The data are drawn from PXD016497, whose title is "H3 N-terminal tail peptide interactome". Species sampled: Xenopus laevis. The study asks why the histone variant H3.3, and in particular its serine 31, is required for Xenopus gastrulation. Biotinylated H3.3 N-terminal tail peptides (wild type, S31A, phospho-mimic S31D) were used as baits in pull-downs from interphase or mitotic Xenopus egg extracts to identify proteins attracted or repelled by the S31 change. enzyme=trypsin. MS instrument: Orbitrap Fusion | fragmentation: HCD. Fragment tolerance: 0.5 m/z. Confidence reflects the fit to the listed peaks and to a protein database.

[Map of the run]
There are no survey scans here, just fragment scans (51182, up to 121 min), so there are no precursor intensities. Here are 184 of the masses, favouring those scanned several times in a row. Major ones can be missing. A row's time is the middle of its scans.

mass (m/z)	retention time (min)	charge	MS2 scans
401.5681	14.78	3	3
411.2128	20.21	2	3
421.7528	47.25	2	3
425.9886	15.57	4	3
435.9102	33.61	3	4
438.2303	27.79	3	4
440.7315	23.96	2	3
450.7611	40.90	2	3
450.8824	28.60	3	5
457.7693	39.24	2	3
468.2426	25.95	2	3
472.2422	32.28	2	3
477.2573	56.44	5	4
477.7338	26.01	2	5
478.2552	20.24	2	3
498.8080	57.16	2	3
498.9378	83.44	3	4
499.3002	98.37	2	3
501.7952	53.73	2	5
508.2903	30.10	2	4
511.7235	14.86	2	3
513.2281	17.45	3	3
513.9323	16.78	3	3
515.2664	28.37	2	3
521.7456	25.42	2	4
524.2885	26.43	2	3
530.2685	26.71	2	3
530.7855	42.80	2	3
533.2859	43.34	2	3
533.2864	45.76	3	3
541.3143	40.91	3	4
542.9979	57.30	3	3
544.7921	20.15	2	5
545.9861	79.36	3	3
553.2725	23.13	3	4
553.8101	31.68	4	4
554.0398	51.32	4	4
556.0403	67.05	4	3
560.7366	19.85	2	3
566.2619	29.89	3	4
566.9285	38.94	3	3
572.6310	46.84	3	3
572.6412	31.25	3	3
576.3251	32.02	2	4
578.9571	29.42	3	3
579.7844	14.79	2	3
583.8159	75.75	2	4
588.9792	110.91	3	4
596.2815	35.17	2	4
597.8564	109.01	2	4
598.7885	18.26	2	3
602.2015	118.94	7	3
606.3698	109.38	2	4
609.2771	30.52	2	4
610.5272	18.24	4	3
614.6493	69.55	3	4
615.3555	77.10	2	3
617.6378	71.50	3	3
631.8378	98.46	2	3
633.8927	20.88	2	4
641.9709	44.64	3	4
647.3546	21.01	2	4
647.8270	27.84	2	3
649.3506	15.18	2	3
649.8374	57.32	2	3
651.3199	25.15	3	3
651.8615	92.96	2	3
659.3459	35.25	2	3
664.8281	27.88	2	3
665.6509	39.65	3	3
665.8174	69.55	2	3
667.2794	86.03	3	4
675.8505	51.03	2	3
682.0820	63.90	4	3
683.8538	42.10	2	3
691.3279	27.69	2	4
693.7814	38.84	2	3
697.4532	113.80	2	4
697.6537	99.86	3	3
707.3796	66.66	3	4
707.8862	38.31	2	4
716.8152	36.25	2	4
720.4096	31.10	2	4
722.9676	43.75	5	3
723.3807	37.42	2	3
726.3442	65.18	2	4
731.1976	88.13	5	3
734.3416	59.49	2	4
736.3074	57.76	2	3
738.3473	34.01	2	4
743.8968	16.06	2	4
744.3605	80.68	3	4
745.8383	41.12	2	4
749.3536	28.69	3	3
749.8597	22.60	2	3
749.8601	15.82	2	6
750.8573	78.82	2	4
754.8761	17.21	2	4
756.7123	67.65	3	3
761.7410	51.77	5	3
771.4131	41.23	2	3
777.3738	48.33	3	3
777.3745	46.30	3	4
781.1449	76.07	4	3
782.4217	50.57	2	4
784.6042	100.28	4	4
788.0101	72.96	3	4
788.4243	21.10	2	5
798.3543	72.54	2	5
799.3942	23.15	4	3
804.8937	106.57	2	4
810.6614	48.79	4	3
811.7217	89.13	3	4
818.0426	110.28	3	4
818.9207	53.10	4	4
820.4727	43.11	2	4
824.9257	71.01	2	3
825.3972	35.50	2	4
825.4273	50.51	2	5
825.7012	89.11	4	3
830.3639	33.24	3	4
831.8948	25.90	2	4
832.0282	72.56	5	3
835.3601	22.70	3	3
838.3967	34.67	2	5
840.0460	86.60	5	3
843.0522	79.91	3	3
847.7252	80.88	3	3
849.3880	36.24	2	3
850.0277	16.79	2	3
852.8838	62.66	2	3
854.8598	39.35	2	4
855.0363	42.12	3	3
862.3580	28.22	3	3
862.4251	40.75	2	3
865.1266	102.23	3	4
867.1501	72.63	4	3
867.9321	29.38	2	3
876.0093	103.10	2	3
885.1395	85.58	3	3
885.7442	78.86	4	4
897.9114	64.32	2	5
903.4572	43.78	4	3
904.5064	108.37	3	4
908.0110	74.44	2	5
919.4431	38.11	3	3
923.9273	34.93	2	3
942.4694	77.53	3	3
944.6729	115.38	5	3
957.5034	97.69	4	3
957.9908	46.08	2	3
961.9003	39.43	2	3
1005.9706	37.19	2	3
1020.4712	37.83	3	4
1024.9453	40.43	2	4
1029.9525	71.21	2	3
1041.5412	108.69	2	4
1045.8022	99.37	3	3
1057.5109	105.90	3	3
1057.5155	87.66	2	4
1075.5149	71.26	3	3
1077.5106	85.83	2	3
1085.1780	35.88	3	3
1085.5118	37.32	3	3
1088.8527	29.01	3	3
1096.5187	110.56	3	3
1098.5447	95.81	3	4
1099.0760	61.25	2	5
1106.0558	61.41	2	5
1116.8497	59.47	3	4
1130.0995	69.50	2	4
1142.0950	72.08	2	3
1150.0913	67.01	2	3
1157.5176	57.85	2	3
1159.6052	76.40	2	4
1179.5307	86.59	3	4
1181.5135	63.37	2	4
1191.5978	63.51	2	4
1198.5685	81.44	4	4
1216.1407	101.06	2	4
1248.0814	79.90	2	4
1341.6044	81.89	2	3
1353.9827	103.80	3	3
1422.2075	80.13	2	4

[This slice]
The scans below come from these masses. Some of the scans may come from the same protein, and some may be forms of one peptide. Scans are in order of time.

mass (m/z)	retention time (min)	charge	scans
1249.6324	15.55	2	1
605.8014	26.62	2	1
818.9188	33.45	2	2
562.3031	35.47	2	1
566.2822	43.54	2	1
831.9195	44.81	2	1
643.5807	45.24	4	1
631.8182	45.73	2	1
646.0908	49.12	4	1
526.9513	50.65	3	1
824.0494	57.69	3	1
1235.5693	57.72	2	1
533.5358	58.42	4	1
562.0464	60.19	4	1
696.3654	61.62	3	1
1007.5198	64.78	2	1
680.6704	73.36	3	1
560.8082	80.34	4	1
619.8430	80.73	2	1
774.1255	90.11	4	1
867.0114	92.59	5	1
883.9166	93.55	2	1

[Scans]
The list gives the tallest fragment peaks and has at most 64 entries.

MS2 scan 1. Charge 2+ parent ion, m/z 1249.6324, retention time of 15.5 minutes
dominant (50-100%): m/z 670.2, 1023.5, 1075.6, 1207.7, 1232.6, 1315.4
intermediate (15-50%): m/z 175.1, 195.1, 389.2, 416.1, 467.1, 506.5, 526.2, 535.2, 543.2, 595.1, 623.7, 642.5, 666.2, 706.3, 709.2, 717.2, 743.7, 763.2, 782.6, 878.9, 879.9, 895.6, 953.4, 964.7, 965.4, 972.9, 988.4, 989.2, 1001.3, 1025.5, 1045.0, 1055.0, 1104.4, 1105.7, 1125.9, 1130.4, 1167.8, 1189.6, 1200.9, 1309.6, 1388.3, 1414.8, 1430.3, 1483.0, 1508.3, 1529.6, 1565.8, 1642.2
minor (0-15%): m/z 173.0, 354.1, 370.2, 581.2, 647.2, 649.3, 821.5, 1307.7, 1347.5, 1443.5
Top candidate: none found

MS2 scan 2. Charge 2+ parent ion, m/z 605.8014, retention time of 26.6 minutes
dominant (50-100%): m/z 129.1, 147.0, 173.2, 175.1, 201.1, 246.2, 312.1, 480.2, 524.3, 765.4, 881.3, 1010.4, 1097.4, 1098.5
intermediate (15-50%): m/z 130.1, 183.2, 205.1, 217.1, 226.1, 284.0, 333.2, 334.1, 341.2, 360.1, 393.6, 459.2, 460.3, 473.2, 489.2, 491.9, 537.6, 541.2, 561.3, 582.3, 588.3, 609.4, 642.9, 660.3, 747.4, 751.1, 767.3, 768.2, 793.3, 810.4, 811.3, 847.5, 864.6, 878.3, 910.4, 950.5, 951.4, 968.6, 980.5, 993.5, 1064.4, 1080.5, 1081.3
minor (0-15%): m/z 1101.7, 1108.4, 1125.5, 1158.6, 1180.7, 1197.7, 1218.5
Top candidate: LSENGTEFSVK - 99%
Protein: Kinesin-like protein KIF11-B (kif11-b, P28025)
Peak labels:
- 147.0: y1
- 246.2: y2
- 333.2: y3
- 480.2: y4
- 609.4: y5
- 767.3: y7
- 881.3: y8
- 1010.4: y9
- 1097.4: y10
- 201.1: b2
- 878.3: b8
- 1064.4: b10
- 1080.5: y10-NH3
- 312.1: b3-H2O
- 173.2: a2

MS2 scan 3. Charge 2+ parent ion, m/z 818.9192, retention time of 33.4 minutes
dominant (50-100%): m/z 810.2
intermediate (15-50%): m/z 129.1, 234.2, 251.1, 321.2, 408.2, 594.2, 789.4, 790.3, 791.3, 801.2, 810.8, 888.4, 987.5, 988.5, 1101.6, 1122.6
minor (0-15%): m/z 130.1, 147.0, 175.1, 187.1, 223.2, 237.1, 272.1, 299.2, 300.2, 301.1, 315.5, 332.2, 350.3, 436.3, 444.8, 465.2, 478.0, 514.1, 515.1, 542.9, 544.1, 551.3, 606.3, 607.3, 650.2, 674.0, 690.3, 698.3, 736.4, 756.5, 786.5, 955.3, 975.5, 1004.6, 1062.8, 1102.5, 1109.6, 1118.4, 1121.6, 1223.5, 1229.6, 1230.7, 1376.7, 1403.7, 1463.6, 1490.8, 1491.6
Top candidate: QLRFEDVVNQSSSK - 95%
Protein: Nucleolysin TIAR (XELAEV_18034300mg, A0A974CE65)
Peak labels:
- 147.0: y1
- 234.2: y2
- 321.2: y3
- 408.2: y4
- 650.2: y6
- 698.3: y12++
- 789.4: b6
- 888.4: b7
- 444.8: b7++
- 987.5: b8
- 1101.6: b9
- 551.3: b9++
- 1229.6: b10
- 1403.7: b12
- 129.1: y1-H2O
- 1491.6: y13-NH3
- 810.2: prec-H2O++
- 988.5: b8 13C
- 1102.5: b9 13C
- 1230.7: b10 13C

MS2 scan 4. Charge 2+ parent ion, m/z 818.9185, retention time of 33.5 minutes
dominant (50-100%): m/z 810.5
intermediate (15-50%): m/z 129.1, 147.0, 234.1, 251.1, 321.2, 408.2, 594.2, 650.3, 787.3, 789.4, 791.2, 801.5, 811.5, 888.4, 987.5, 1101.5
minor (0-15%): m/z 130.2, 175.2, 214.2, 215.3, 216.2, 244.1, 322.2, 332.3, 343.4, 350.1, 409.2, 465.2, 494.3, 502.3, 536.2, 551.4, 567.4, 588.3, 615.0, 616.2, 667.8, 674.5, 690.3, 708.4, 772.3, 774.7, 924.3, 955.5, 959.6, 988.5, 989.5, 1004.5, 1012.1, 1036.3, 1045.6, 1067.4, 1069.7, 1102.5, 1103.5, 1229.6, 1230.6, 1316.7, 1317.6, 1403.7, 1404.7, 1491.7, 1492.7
The same precursor as scan 3 and at about the same time. The peaks in common include that scan's b9++, b10, b12, y1, y2, y3, y4 and y6.
Top candidate: QLRFEDVVNQSSSK - 98%
Protein: Nucleolysin TIAR (XELAEV_18034300mg, A0A974CE65)
Peak labels:
- 147.0: y1
- 234.1: y2
- 321.2: y3
- 408.2: y4
- 536.2: y5
- 650.3: y6
- 674.5: b5
- 789.4: b6
- 888.4: b7
- 987.5: b8
- 494.3: b8++
- 1101.5: b9
- 551.4: b9++
- 1229.6: b10
- 1316.7: b11
- 1403.7: b12
- 129.1: y1-H2O
- 1491.7: y13-NH3
- 772.3: b6-NH3
- 214.2: a2
- 959.6: a8
- 988.5: b8 13C
- 1102.5: b9 13C
- 1317.6: b11 13C
- 1404.7: b12 13C
- 1492.7: y13-NH3 13C

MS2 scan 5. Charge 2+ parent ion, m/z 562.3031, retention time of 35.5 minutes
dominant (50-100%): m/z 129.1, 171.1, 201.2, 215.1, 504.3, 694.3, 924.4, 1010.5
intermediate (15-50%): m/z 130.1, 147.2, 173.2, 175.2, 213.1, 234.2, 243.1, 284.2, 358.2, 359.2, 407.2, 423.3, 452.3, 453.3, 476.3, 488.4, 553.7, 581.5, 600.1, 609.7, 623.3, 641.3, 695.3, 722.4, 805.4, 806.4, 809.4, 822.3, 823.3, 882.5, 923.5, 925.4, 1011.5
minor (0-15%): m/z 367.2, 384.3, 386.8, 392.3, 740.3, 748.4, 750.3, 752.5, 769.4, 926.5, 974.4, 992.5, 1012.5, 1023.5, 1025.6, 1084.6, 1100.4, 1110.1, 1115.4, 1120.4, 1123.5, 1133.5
Top candidate: ISTQLEFASK - 99%
Protein: Nucleoprotein TPR (tpr, Q5EE04)
Peak labels:
- 147.2: y1
- 234.2: y2
- 452.3: y4
- 694.3: y6
- 923.5: y8
- 1010.5: y9
- 201.2: b2
- 129.1: y1-H2O
- 805.4: y7-NH3
- 284.2: b3-H2O
- 173.2: a2
- 553.7: prec-H2O++
- 695.3: y6 13C
- 1011.5: y9 13C

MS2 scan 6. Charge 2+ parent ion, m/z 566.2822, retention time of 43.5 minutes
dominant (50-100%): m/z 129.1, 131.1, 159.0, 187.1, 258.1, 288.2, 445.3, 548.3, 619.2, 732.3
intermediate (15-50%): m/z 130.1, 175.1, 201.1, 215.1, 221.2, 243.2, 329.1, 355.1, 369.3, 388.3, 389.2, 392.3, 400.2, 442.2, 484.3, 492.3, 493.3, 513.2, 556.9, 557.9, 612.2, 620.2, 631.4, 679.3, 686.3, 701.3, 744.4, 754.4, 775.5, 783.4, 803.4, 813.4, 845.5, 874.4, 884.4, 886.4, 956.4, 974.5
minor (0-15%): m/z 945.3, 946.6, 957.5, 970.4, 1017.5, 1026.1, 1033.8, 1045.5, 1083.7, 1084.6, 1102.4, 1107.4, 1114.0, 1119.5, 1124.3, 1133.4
Top candidate: DAAAALAAMNGR - 99%
Protein: Nucleolysin TIAR (XELAEV_18034300mg, A0A974CE65)
Peak labels:
- 175.1: y1
- 548.3: y5
- 619.2: y6
- 732.3: y7
- 803.4: y8
- 874.4: y9
- 945.3: y10
- 187.1: b2
- 258.1: b3
- 329.1: b4
- 400.2: b5
- 513.2: b6
- 215.1: y2-NH3
- 159.0: a2
- 620.2: y6 13C

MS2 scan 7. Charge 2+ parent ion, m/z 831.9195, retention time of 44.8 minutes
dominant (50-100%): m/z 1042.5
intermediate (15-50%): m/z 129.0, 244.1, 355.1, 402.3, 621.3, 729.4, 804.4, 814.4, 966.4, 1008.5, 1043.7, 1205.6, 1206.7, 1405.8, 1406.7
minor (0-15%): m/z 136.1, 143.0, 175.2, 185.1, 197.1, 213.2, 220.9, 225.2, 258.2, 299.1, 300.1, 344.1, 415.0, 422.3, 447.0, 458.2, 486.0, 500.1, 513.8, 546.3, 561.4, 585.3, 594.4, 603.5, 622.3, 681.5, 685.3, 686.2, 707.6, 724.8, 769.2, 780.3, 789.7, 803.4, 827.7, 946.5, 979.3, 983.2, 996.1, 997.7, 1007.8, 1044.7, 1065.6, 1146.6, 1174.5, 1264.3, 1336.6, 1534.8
Top candidate: KEAEYPTDVLDQVR - 99%
Protein: Splicing factor 3A subunit 1 (sf3a1.L, Q6GPA9)
Peak labels:
- 175.2: y1
- 402.3: y3
- 729.4: y6
- 1042.5: y9
- 1205.6: y10
- 603.5: y10++
- 1405.8: y12
- 1534.8: y13
- 258.2: b2
- 458.2: b4
- 621.3: b5
- 1146.6: b10
- 136.1: immonium Y
- 622.3: b5 13C
- 1043.7: y9 13C
- 1206.7: y10 13C
- 1406.7: y12 13C

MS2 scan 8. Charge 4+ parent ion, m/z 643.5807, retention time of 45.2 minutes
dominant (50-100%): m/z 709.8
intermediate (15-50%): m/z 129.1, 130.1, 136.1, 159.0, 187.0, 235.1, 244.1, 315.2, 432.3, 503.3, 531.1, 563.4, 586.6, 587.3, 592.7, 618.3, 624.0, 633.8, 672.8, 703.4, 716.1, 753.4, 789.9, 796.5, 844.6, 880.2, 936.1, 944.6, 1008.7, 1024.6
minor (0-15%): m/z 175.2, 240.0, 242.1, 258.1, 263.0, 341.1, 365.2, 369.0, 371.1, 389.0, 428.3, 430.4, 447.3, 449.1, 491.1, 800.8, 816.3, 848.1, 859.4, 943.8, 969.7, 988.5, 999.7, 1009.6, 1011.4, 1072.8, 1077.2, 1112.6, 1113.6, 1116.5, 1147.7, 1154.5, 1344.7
Top candidate: ADQLQEQASQKEVQELKDSLQR - 99%
Protein: Nucleoprotein TPR (tpr, Q5EE04)
Peak labels:
- 175.2: y1
- 503.3: y4
- 618.3: y5
- 859.4: y7
- 430.4: y7++
- 988.5: y8
- 1116.5: y9
- 1344.7: y11
- 449.1: y11+++
- 800.8: y13++
- 844.6: y14++
- 563.4: y14+++
- 880.2: y15++
- 587.3: y15+++
- 943.8: y16++
- 1008.7: y17++
- 1072.8: y18++
- 753.4: y19+++
- 187.0: b2
- 315.2: b3
- 428.3: b4
- 999.7: y17-H2O++
- 848.1: b15-H2O++
- 159.0: a2
- 672.8: y11++ or y17+++

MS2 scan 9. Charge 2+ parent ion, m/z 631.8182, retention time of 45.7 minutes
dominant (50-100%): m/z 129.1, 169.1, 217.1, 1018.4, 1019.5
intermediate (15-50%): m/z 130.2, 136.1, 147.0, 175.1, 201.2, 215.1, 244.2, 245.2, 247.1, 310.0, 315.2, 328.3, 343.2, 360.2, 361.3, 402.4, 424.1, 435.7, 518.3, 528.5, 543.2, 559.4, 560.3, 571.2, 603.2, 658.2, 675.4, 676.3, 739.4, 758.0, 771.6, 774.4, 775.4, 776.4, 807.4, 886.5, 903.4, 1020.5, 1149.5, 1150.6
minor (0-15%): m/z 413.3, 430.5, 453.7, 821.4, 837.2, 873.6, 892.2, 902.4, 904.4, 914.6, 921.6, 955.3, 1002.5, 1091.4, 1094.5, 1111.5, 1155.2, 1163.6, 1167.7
Top candidate: IMDEVDQALTK - 99%
Protein: Kinesin-like protein KIF11-B (kif11-b, P28025)
Peak labels:
- 147.0: y1
- 361.3: y3
- 560.3: y5
- 675.4: y6
- 774.4: y7
- 903.4: y8
- 1018.4: y9
- 1149.5: y10
- 245.2: b2
- 360.2: b3
- 902.4: b8
- 129.1: y1-H2O
- 543.2: y5-NH3
- 658.2: y6-NH3
- 217.1: a2
- 904.4: y8 13C
- 1019.5: y9 13C
- 1150.6: y10 13C

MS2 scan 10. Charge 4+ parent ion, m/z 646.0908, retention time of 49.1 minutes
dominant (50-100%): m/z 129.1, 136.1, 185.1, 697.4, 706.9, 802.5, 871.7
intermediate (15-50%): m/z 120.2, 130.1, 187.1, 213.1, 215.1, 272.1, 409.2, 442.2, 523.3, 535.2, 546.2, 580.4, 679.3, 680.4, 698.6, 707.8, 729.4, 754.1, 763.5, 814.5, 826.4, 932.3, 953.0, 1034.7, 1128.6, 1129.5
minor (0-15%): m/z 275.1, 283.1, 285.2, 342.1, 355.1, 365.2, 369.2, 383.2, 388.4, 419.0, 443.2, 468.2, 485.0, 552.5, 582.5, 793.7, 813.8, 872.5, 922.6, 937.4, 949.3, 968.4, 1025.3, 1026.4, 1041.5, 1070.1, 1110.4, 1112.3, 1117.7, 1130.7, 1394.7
Top candidate: VLETAYYDTLGVKPNSTPDELKK - 99%
Protein: a variant or close relative of DnaJ homolog subfamily A member 1 (dnaja1.L, Q8AVG6)
Peak labels:
- 275.1: y2
- 388.4: y3
- 729.4: y6
- 365.2: y6++
- 1128.6: y10
- 706.9: y13++
- 763.5: y14++
- 813.8: y15++
- 871.7: y16++
- 953.0: y17++
- 1034.7: y18++
- 1070.1: y19++
- 213.1: b2
- 342.1: b3
- 129.1: y1-H2O
- 1110.4: y10-H2O
- 1394.7: y13-H2O
- 937.4: b8-H2O
- 185.1: a2
- 136.1: immonium Y
- 1129.5: y10 13C

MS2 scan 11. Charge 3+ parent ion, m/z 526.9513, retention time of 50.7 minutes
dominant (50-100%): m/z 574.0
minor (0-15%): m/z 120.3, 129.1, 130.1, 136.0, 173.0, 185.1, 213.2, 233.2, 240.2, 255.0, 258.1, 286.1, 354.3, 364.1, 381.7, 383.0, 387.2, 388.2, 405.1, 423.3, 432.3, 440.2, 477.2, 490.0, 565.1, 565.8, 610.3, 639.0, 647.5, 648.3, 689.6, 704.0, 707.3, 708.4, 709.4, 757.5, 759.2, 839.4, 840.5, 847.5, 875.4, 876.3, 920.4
Top candidate: GDLFPADRPPQLPR - 99%
Protein: Heterogeneous nuclear ribonucleoprotein M isoform X1 (hnrnpm.L, A0A1L8HW32)
Peak labels:
- 707.3: y6
- 432.3: y7++
- 490.0: y8++
- 574.0: y10++
- 383.0: y10+++
- 647.5: y11++
- 704.0: y12++
- 173.0: b2
- 286.1: b3
- 255.0: y2-NH3
- 258.1: a3
- 708.4: y6 13C

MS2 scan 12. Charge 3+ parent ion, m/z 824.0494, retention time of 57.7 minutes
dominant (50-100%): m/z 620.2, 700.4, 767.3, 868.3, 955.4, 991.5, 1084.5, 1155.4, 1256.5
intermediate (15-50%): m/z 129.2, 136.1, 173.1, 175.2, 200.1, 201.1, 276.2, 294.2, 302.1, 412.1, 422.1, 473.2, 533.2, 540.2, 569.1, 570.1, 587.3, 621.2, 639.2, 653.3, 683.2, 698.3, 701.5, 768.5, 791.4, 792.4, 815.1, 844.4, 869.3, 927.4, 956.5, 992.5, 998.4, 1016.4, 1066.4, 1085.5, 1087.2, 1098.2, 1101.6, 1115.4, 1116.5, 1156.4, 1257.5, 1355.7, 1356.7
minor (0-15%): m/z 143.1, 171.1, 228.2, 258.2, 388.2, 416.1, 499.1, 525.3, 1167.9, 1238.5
Top candidate: AADSQNIGDSGVVTAESTFSQETR - 99%
Protein: Nucleoprotein TPR (tpr, Q5EE04)
Peak labels:
- 175.2: y1
- 276.2: y2
- 533.2: y4
- 620.2: y5
- 767.3: y6
- 868.3: y7
- 955.4: y8
- 1084.5: y9
- 1155.4: y10
- 1256.5: y11
- 1355.7: y12
- 143.1: b2
- 473.2: b5
- 587.3: b6
- 294.2: b6++
- 700.4: b7
- 1016.4: b11
- 1115.4: b12
- 1098.2: b22++
- 388.2: y3-NH3
- 1066.4: y9-H2O
- 1238.5: y11-H2O
- 570.1: b6-NH3
- 683.2: b7-NH3
- 998.4: b11-H2O
- 621.2: y5 13C
- 701.5: b7 13C
- 869.3: y7 13C
- 956.5: y8 13C
- 1085.5: y9 13C
- 1116.5: b12 13C
- 1156.4: y10 13C
- 1257.5: y11 13C
- 1356.7: y12 13C

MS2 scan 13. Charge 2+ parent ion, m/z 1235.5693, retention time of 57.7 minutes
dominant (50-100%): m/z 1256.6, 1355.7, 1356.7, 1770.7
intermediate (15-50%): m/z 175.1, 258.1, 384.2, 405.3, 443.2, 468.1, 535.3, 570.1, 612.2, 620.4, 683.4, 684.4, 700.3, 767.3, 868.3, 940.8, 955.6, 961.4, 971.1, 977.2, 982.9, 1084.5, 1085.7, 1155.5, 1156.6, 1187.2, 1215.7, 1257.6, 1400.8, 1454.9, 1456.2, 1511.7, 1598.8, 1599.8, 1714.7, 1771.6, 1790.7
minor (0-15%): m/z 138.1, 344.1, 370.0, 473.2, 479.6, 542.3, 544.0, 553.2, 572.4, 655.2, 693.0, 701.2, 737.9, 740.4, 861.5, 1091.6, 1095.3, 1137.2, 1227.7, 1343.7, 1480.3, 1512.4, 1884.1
Same neutral mass as scan 12, at another charge and at about the same time. Recurring here: that scan's y1, y5, y6, y8, y9, y10, y11 and y12.
Top candidate: AADSQNIGDSGVVTAESTFSQETR - 99%
Protein: Nucleoprotein TPR (tpr, Q5EE04)
Peak labels:
- 175.1: y1
- 405.3: y3
- 620.4: y5
- 767.3: y6
- 955.6: y8
- 1084.5: y9
- 1155.5: y10
- 1256.6: y11
- 1355.7: y12
- 1511.7: y14
- 1598.8: y15
- 1770.7: y17
- 258.1: b3
- 473.2: b5
- 700.3: b7
- 570.1: b6-NH3
- 683.4: b7-NH3
- 740.4: b8-NH3
- 701.2: b7 13C
- 1156.6: y10 13C
- 1257.6: y11 13C
- 1356.7: y12 13C
- 1599.8: y15 13C
- 1771.6: y17 13C

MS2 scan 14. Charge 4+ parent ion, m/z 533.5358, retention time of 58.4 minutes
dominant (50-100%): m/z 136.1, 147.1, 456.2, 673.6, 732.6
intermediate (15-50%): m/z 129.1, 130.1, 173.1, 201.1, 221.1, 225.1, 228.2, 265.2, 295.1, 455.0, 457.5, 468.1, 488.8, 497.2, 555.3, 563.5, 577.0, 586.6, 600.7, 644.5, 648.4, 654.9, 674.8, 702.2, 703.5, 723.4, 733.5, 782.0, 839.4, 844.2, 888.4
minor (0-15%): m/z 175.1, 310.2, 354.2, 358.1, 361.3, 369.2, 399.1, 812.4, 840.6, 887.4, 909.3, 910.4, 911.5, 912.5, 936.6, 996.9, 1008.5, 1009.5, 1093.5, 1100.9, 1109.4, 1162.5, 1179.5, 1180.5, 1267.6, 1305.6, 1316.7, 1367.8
Top candidate: ISNEHSPVDLEAHFVPLVK - 99%
Protein: Uncharacterized protein (XELAEV_18035488mg, A0A974CG04)
Peak labels:
- 147.1: y1
- 456.2: y4
- 555.3: y5
- 702.2: y6
- 839.4: y7
- 910.4: y8
- 577.0: y10++
- 1267.6: y11
- 732.6: y13++
- 488.8: y13+++
- 844.2: y15++
- 563.5: y15+++
- 909.3: y16++
- 644.5: y17+++
- 673.6: y18+++
- 201.1: b2
- 887.4: b16++
- 228.2: y2-H2O
- 723.4: y13-H2O++
- 173.1: a2
- 840.6: y7 13C
- 911.5: y8 13C

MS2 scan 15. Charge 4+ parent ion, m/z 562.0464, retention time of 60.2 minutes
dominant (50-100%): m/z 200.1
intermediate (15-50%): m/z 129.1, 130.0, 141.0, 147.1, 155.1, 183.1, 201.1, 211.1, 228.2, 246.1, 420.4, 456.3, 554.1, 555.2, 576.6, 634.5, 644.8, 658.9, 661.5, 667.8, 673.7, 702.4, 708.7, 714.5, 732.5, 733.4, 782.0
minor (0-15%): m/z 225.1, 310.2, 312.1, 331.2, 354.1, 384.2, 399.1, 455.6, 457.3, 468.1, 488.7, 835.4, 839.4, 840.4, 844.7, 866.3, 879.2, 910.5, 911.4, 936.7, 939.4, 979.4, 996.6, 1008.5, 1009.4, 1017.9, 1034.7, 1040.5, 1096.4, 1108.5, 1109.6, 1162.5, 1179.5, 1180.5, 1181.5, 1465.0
Compared with scan 14, the neutral mass is about 114.04 Da heavier. Recurring here: that scan's y6, y7, y8, y10++, y13++, y13+++, y15++ and y18+++.
Top candidate: NISNEHSPVDLEAHFVPLVK - 99%
Protein: Uncharacterized protein (XELAEV_18035488mg, A0A974CG04)
Peak labels:
- 147.1: y1
- 246.1: y2
- 456.3: y4
- 555.2: y5
- 702.4: y6
- 839.4: y7
- 420.4: y7++
- 910.5: y8
- 455.6: y8++
- 576.6: y10++
- 634.5: y11++
- 732.5: y13++
- 488.7: y13+++
- 844.7: y15++
- 673.7: y18+++
- 129.1: y1-H2O
- 835.4: y15-H2O++
- 211.1: b2-NH3
- 200.1: a2
- 228.2: b2 or y2-H2O
- 457.3: y4 13C

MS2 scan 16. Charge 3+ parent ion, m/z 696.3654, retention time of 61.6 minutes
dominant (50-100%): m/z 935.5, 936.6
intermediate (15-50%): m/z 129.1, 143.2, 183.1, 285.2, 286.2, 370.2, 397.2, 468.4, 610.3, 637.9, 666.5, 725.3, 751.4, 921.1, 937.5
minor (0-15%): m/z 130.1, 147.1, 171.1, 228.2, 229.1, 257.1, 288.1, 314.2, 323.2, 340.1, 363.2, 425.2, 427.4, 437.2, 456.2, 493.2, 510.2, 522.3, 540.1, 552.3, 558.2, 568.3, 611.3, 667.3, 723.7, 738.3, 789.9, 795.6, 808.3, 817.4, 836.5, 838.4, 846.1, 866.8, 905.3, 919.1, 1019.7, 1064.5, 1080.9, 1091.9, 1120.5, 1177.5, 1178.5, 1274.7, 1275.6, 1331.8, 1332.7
Top candidate: GLGGIGMGLGPGGQPIDANHLR - 99%
Protein: Heterogeneous nuclear ribonucleoprotein M isoform X1 (hnrnpm.L, A0A1L8HW32)
Peak labels:
- 288.1: y2
- 425.2: y3
- 610.3: y5
- 725.3: y6
- 363.2: y6++
- 838.4: y7
- 935.5: y8
- 468.4: y8++
- 1120.5: y10
- 1177.5: y11
- 1274.7: y12
- 637.9: y12++
- 1331.8: y13
- 666.5: y13++
- 751.4: y15++
- 817.4: y16++
- 171.1: b2
- 285.2: b4
- 456.2: b11++
- 522.3: y4-NH3
- 836.5: y17-H2O++
- 437.2: b6-H2O
- 738.3: b9-H2O
- 143.2: a2
- 370.2: a5
- 427.4: a6
- 228.2: b3 or b6++
- 611.3: y5 13C
- 936.6: y8 13C
- 1332.7: y13 13C

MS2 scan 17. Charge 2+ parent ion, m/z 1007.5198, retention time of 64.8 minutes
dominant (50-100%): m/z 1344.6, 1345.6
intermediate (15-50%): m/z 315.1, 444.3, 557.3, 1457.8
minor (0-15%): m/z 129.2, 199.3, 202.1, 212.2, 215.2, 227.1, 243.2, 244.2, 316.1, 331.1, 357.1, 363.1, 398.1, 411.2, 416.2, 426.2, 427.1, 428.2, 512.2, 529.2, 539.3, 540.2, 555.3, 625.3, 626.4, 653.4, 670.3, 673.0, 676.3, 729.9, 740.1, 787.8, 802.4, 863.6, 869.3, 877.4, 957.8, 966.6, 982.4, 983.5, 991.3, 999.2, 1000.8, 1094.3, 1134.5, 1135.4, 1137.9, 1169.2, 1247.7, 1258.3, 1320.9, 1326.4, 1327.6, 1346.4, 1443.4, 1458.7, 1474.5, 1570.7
Top candidate: LESNILPLQESNAELSEK - 99%
Protein: Nucleoprotein TPR (tpr, Q5EE04)
Peak labels:
- 363.1: y3
- 676.3: y6
- 877.4: y8
- 1134.5: y10
- 1247.7: y11
- 1344.6: y12
- 673.0: y12++
- 1457.8: y13
- 1570.7: y14
- 243.2: b2
- 444.3: b4
- 557.3: b5
- 670.3: b6
- 1327.6: y12-NH3
- 426.2: b4-H2O
- 539.3: b5-H2O
- 540.2: b5-NH3
- 653.4: b6-NH3
- 863.6: b8-NH3
- 215.2: a2
- 416.2: a4
- 529.2: a5
- 1135.4: y10 13C
- 1345.6: y12 13C
- 1458.7: y13 13C

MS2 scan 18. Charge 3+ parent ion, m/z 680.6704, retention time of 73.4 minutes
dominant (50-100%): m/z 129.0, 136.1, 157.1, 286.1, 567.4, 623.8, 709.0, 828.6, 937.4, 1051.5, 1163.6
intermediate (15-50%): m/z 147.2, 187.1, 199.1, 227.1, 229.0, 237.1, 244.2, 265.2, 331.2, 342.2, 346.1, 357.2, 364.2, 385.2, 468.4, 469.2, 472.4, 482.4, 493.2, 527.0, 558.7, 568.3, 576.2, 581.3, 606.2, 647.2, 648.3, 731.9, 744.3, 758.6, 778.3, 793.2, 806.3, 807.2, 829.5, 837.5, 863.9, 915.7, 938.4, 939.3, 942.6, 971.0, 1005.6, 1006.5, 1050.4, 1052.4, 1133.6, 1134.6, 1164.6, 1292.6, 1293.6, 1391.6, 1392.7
Top candidate: VGEVTYVELLMDDEGKSR - 99%
Protein: Heterogeneous nuclear ribonucleoprotein M isoform X1 (hnrnpm.L, A0A1L8HW32)
Peak labels:
- 576.2: y5
- 346.1: y6++
- 806.3: y7
- 937.4: y8
- 1050.4: y9
- 1163.6: y10
- 1292.6: y11
- 647.2: y11++
- 1391.6: y12
- 778.3: y13++
- 828.6: y14++
- 942.6: y16++
- 971.0: y17++
- 157.1: b2
- 286.1: b3
- 385.2: b4
- 129.0: a2
- 357.2: a4
- 469.2: y8++ or b5-NH3
- 136.1: immonium Y
- 1164.6: y10 13C
- 1293.6: y11 13C
- 1392.7: y12 13C

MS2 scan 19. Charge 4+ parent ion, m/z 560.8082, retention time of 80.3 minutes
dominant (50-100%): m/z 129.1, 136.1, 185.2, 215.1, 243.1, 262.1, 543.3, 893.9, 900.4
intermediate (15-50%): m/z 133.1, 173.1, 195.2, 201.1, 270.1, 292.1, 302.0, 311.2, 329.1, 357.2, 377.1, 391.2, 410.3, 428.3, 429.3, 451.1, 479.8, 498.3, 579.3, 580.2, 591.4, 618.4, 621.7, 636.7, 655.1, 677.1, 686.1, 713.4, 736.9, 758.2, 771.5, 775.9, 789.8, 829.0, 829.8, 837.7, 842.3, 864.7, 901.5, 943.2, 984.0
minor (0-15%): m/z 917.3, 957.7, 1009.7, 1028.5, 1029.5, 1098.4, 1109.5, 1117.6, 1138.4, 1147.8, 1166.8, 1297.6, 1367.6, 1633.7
Top candidate: IELVEALCGFHKPIVTLDSR - 99%
Protein: a variant or close relative of DnaJ homolog subfamily A member 1 (dnaja1.L, Q8AVG6)
Peak labels:
- 262.1: y2
- 377.1: y3
- 591.4: y5
- 900.4: y8
- 1028.5: y9
- 736.9: y13++
- 829.0: y15++
- 893.9: y16++
- 943.2: y17++
- 243.1: b2
- 775.9: b14++
- 1147.8: y10-H2O
- 215.1: a2
- 901.5: y8 13C

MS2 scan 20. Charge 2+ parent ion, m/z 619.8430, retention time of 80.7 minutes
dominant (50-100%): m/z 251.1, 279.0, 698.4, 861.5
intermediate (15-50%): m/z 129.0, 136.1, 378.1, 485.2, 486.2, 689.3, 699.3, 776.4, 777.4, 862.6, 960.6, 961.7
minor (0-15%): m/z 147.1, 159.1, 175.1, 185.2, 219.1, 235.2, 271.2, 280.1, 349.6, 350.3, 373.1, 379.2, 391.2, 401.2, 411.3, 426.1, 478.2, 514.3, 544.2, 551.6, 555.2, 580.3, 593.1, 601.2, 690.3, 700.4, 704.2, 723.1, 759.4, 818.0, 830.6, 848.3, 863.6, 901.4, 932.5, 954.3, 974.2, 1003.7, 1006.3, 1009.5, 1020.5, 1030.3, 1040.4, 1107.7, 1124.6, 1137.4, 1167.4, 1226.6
Top candidate: DYVYPSLLIR - 99%
Protein: a variant or close relative of Kinesin-like protein KIF11-B (kif11-b, P28025)
Peak labels:
- 175.1: y1
- 401.2: y3
- 514.3: y4
- 698.4: y6
- 861.5: y7
- 960.6: y8
- 279.0: b2
- 378.1: b3
- 271.2: y2-NH3
- 251.1: a2
- 136.1: immonium Y
- 699.3: y6 13C
- 862.6: y7 13C
- 961.7: y8 13C

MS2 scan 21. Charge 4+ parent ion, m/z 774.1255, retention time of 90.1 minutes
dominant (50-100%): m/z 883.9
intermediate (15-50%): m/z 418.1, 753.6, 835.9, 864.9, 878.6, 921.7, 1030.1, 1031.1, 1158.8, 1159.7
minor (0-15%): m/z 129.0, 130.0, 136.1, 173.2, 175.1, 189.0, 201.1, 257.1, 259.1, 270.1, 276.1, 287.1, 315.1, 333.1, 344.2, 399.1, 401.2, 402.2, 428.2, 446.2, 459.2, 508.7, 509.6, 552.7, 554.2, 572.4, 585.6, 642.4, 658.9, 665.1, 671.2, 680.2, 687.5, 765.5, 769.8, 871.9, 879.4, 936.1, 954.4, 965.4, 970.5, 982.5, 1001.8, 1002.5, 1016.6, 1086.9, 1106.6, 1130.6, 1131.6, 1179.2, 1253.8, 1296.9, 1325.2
Top candidate: MGSGIGSGMGSLGMDHISSSIDRIVASSLDR - 99%
Protein: Heterogeneous nuclear ribonucleoprotein M isoform X1 (hnrnpm.L, A0A1L8HW32)
Peak labels:
- 175.1: y1
- 1016.6: y9
- 508.7: y9++
- 1131.6: y10
- 753.6: y14++
- 878.6: y16++
- 936.1: y17++
- 1001.8: y18++
- 1030.1: y19++
- 687.5: y19+++
- 1086.9: y20++
- 1130.6: y21++
- 1158.8: y22++
- 835.9: y24+++
- 189.0: b2
- 276.1: b3
- 333.1: b4
- 446.2: b5
- 315.1: b4-H2O
- 428.2: b5-H2O
- 572.4: b7-H2O
- 418.1: a5 or b10++
- 769.8: prec-H2O++++

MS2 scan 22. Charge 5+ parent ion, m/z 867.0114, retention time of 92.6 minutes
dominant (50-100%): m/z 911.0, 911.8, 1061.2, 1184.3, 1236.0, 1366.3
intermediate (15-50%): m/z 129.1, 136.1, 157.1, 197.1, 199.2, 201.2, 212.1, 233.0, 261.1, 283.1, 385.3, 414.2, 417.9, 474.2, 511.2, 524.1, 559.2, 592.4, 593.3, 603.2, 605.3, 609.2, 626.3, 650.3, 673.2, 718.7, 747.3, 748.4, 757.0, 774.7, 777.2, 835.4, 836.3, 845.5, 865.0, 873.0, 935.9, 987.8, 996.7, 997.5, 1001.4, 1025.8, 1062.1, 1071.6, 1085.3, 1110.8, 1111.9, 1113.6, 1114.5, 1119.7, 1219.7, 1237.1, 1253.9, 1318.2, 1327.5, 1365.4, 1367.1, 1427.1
Top candidate: VGASVSFPVMPNANNDPYCFVEFYEHRDAAAALAAMNGRK at M+1 - 85%
Protein: Nucleolysin TIAR (XELAEV_18034300mg, A0A974CE65)
Peak labels:
- 474.2: y4
- 605.3: y5
- 747.3: y7
- 777.2: y15++
- 996.7: y18++
- 1061.2: y19++
- 1110.8: y20++
- 1184.3: y21++
- 1236.0: y22++
- 911.0: y24+++
- 157.1: b2
- 414.2: b5
- 129.1: a2 or y1-H2O
- 136.1: immonium Y
- 748.4: y7 13C

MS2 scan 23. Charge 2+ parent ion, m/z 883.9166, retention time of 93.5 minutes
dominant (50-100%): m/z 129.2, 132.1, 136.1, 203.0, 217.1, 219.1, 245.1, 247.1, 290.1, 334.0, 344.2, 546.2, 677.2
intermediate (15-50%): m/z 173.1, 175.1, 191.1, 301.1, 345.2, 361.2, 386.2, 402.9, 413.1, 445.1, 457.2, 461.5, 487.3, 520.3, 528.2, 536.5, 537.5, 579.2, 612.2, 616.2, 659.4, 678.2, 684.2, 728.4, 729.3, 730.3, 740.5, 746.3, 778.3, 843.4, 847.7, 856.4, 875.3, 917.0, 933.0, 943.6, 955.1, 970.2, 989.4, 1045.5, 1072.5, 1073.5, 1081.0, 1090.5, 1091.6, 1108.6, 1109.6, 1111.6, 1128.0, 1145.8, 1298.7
Top candidate: SMAATGNLENTPFVSDL - 99%
Protein: Cytochrome b-c1 complex subunit 2, mitochondrial (XELAEV_18047636mg, A0A974H1R4)
Peak labels:
- 132.1: y1
- 247.1: y2
- 334.0: y3
- 677.2: y6
- 778.3: y7
- 219.1: b2
- 290.1: b3
- 361.2: b4
- 746.3: b8
- 989.4: b10
- 1090.5: b11
- 659.4: y6-H2O
- 616.2: b7-NH3
- 728.4: b8-H2O
- 729.3: b8-NH3
- 191.1: a2
- 678.2: y6 13C
- 1091.6: b11 13C

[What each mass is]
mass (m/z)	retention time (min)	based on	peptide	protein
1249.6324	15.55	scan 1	no label	-
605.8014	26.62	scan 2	LSENGTEFSVK	kif11-b
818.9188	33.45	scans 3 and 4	QLRFEDVVNQSSSK	Nucleolysin TIAR (A0A974CE65)
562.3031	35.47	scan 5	ISTQLEFASK	tpr
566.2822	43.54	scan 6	DAAAALAAMNGR	Nucleolysin TIAR (A0A974CE65)
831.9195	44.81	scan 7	KEAEYPTDVLDQVR	sf3a1.L
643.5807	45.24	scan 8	ADQLQEQASQKEVQELKDSLQR	tpr
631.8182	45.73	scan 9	IMDEVDQALTK	kif11-b
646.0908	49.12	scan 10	VLETAYYDTLGVKPNSTPDELKK	a variant or close relative of dnaja1.L
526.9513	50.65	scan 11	GDLFPADRPPQLPR	hnrnpm.L
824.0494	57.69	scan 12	AADSQNIGDSGVVTAESTFSQETR	tpr
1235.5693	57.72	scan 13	AADSQNIGDSGVVTAESTFSQETR	tpr
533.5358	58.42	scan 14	ISNEHSPVDLEAHFVPLVK	Uncharacterized protein (A0A974CG04)
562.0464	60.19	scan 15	NISNEHSPVDLEAHFVPLVK	Uncharacterized protein (A0A974CG04)
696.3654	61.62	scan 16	GLGGIGMGLGPGGQPIDANHLR	hnrnpm.L
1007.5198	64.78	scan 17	LESNILPLQESNAELSEK	tpr
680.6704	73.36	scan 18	VGEVTYVELLMDDEGKSR	hnrnpm.L
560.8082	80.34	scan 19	IELVEALCGFHKPIVTLDSR	a variant or close relative of dnaja1.L
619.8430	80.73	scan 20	DYVYPSLLIR	a variant or close relative of kif11-b
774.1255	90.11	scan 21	MGSGIGSGMGSLGMDHISSSIDRIVASSLDR	hnrnpm.L
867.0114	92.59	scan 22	VGASVSFPVMPNANNDPYCFVEFYEHRDAAAALAAMNGRK at M+1	Nucleolysin TIAR (A0A974CE65)
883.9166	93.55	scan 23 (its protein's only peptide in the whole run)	SMAATGNLENTPFVSDL	Cytochrome b-c1 complex subunit 2, mitochondrial (A0A974H1R4) (rests on one peptide)

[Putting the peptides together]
- Scans 2, 9 and 20: 3 peptides of Kinesin-like protein KIF11-B (kif11-b, P28025) or of its close relatives.
- Scans 3, 4, 6 and 22: 3 peptides of Nucleolysin TIAR (XELAEV_18034300mg, A0A974CE65). These scans cover residues 109-148 and 266-279 of its 449 residues.
- Scans 5, 8, 12, 13 and 17: 4 peptides of Nucleoprotein TPR (tpr, Q5EE04). These scans cover residues 388-397, 972-989, 1136-1157 and 1678-1701 of its 1997 residues.
- Scans 10 and 19: 2 peptides of DnaJ homolog subfamily A member 1 (dnaja1.L, Q8AVG6) or of its close relatives.
- Scans 11, 16, 18 and 21: 4 peptides of Heterogeneous nuclear ribonucleoprotein M isoform X1 (hnrnpm.L, A0A1L8HW32). These scans cover residues 95-112, 323-358 and 486-516 of its 742 residues.
- Scans 14 and 15: 2 peptides of Uncharacterized protein (XELAEV_18035488mg, A0A974CG04). These scans cover residues 186-205 of its 661 residues.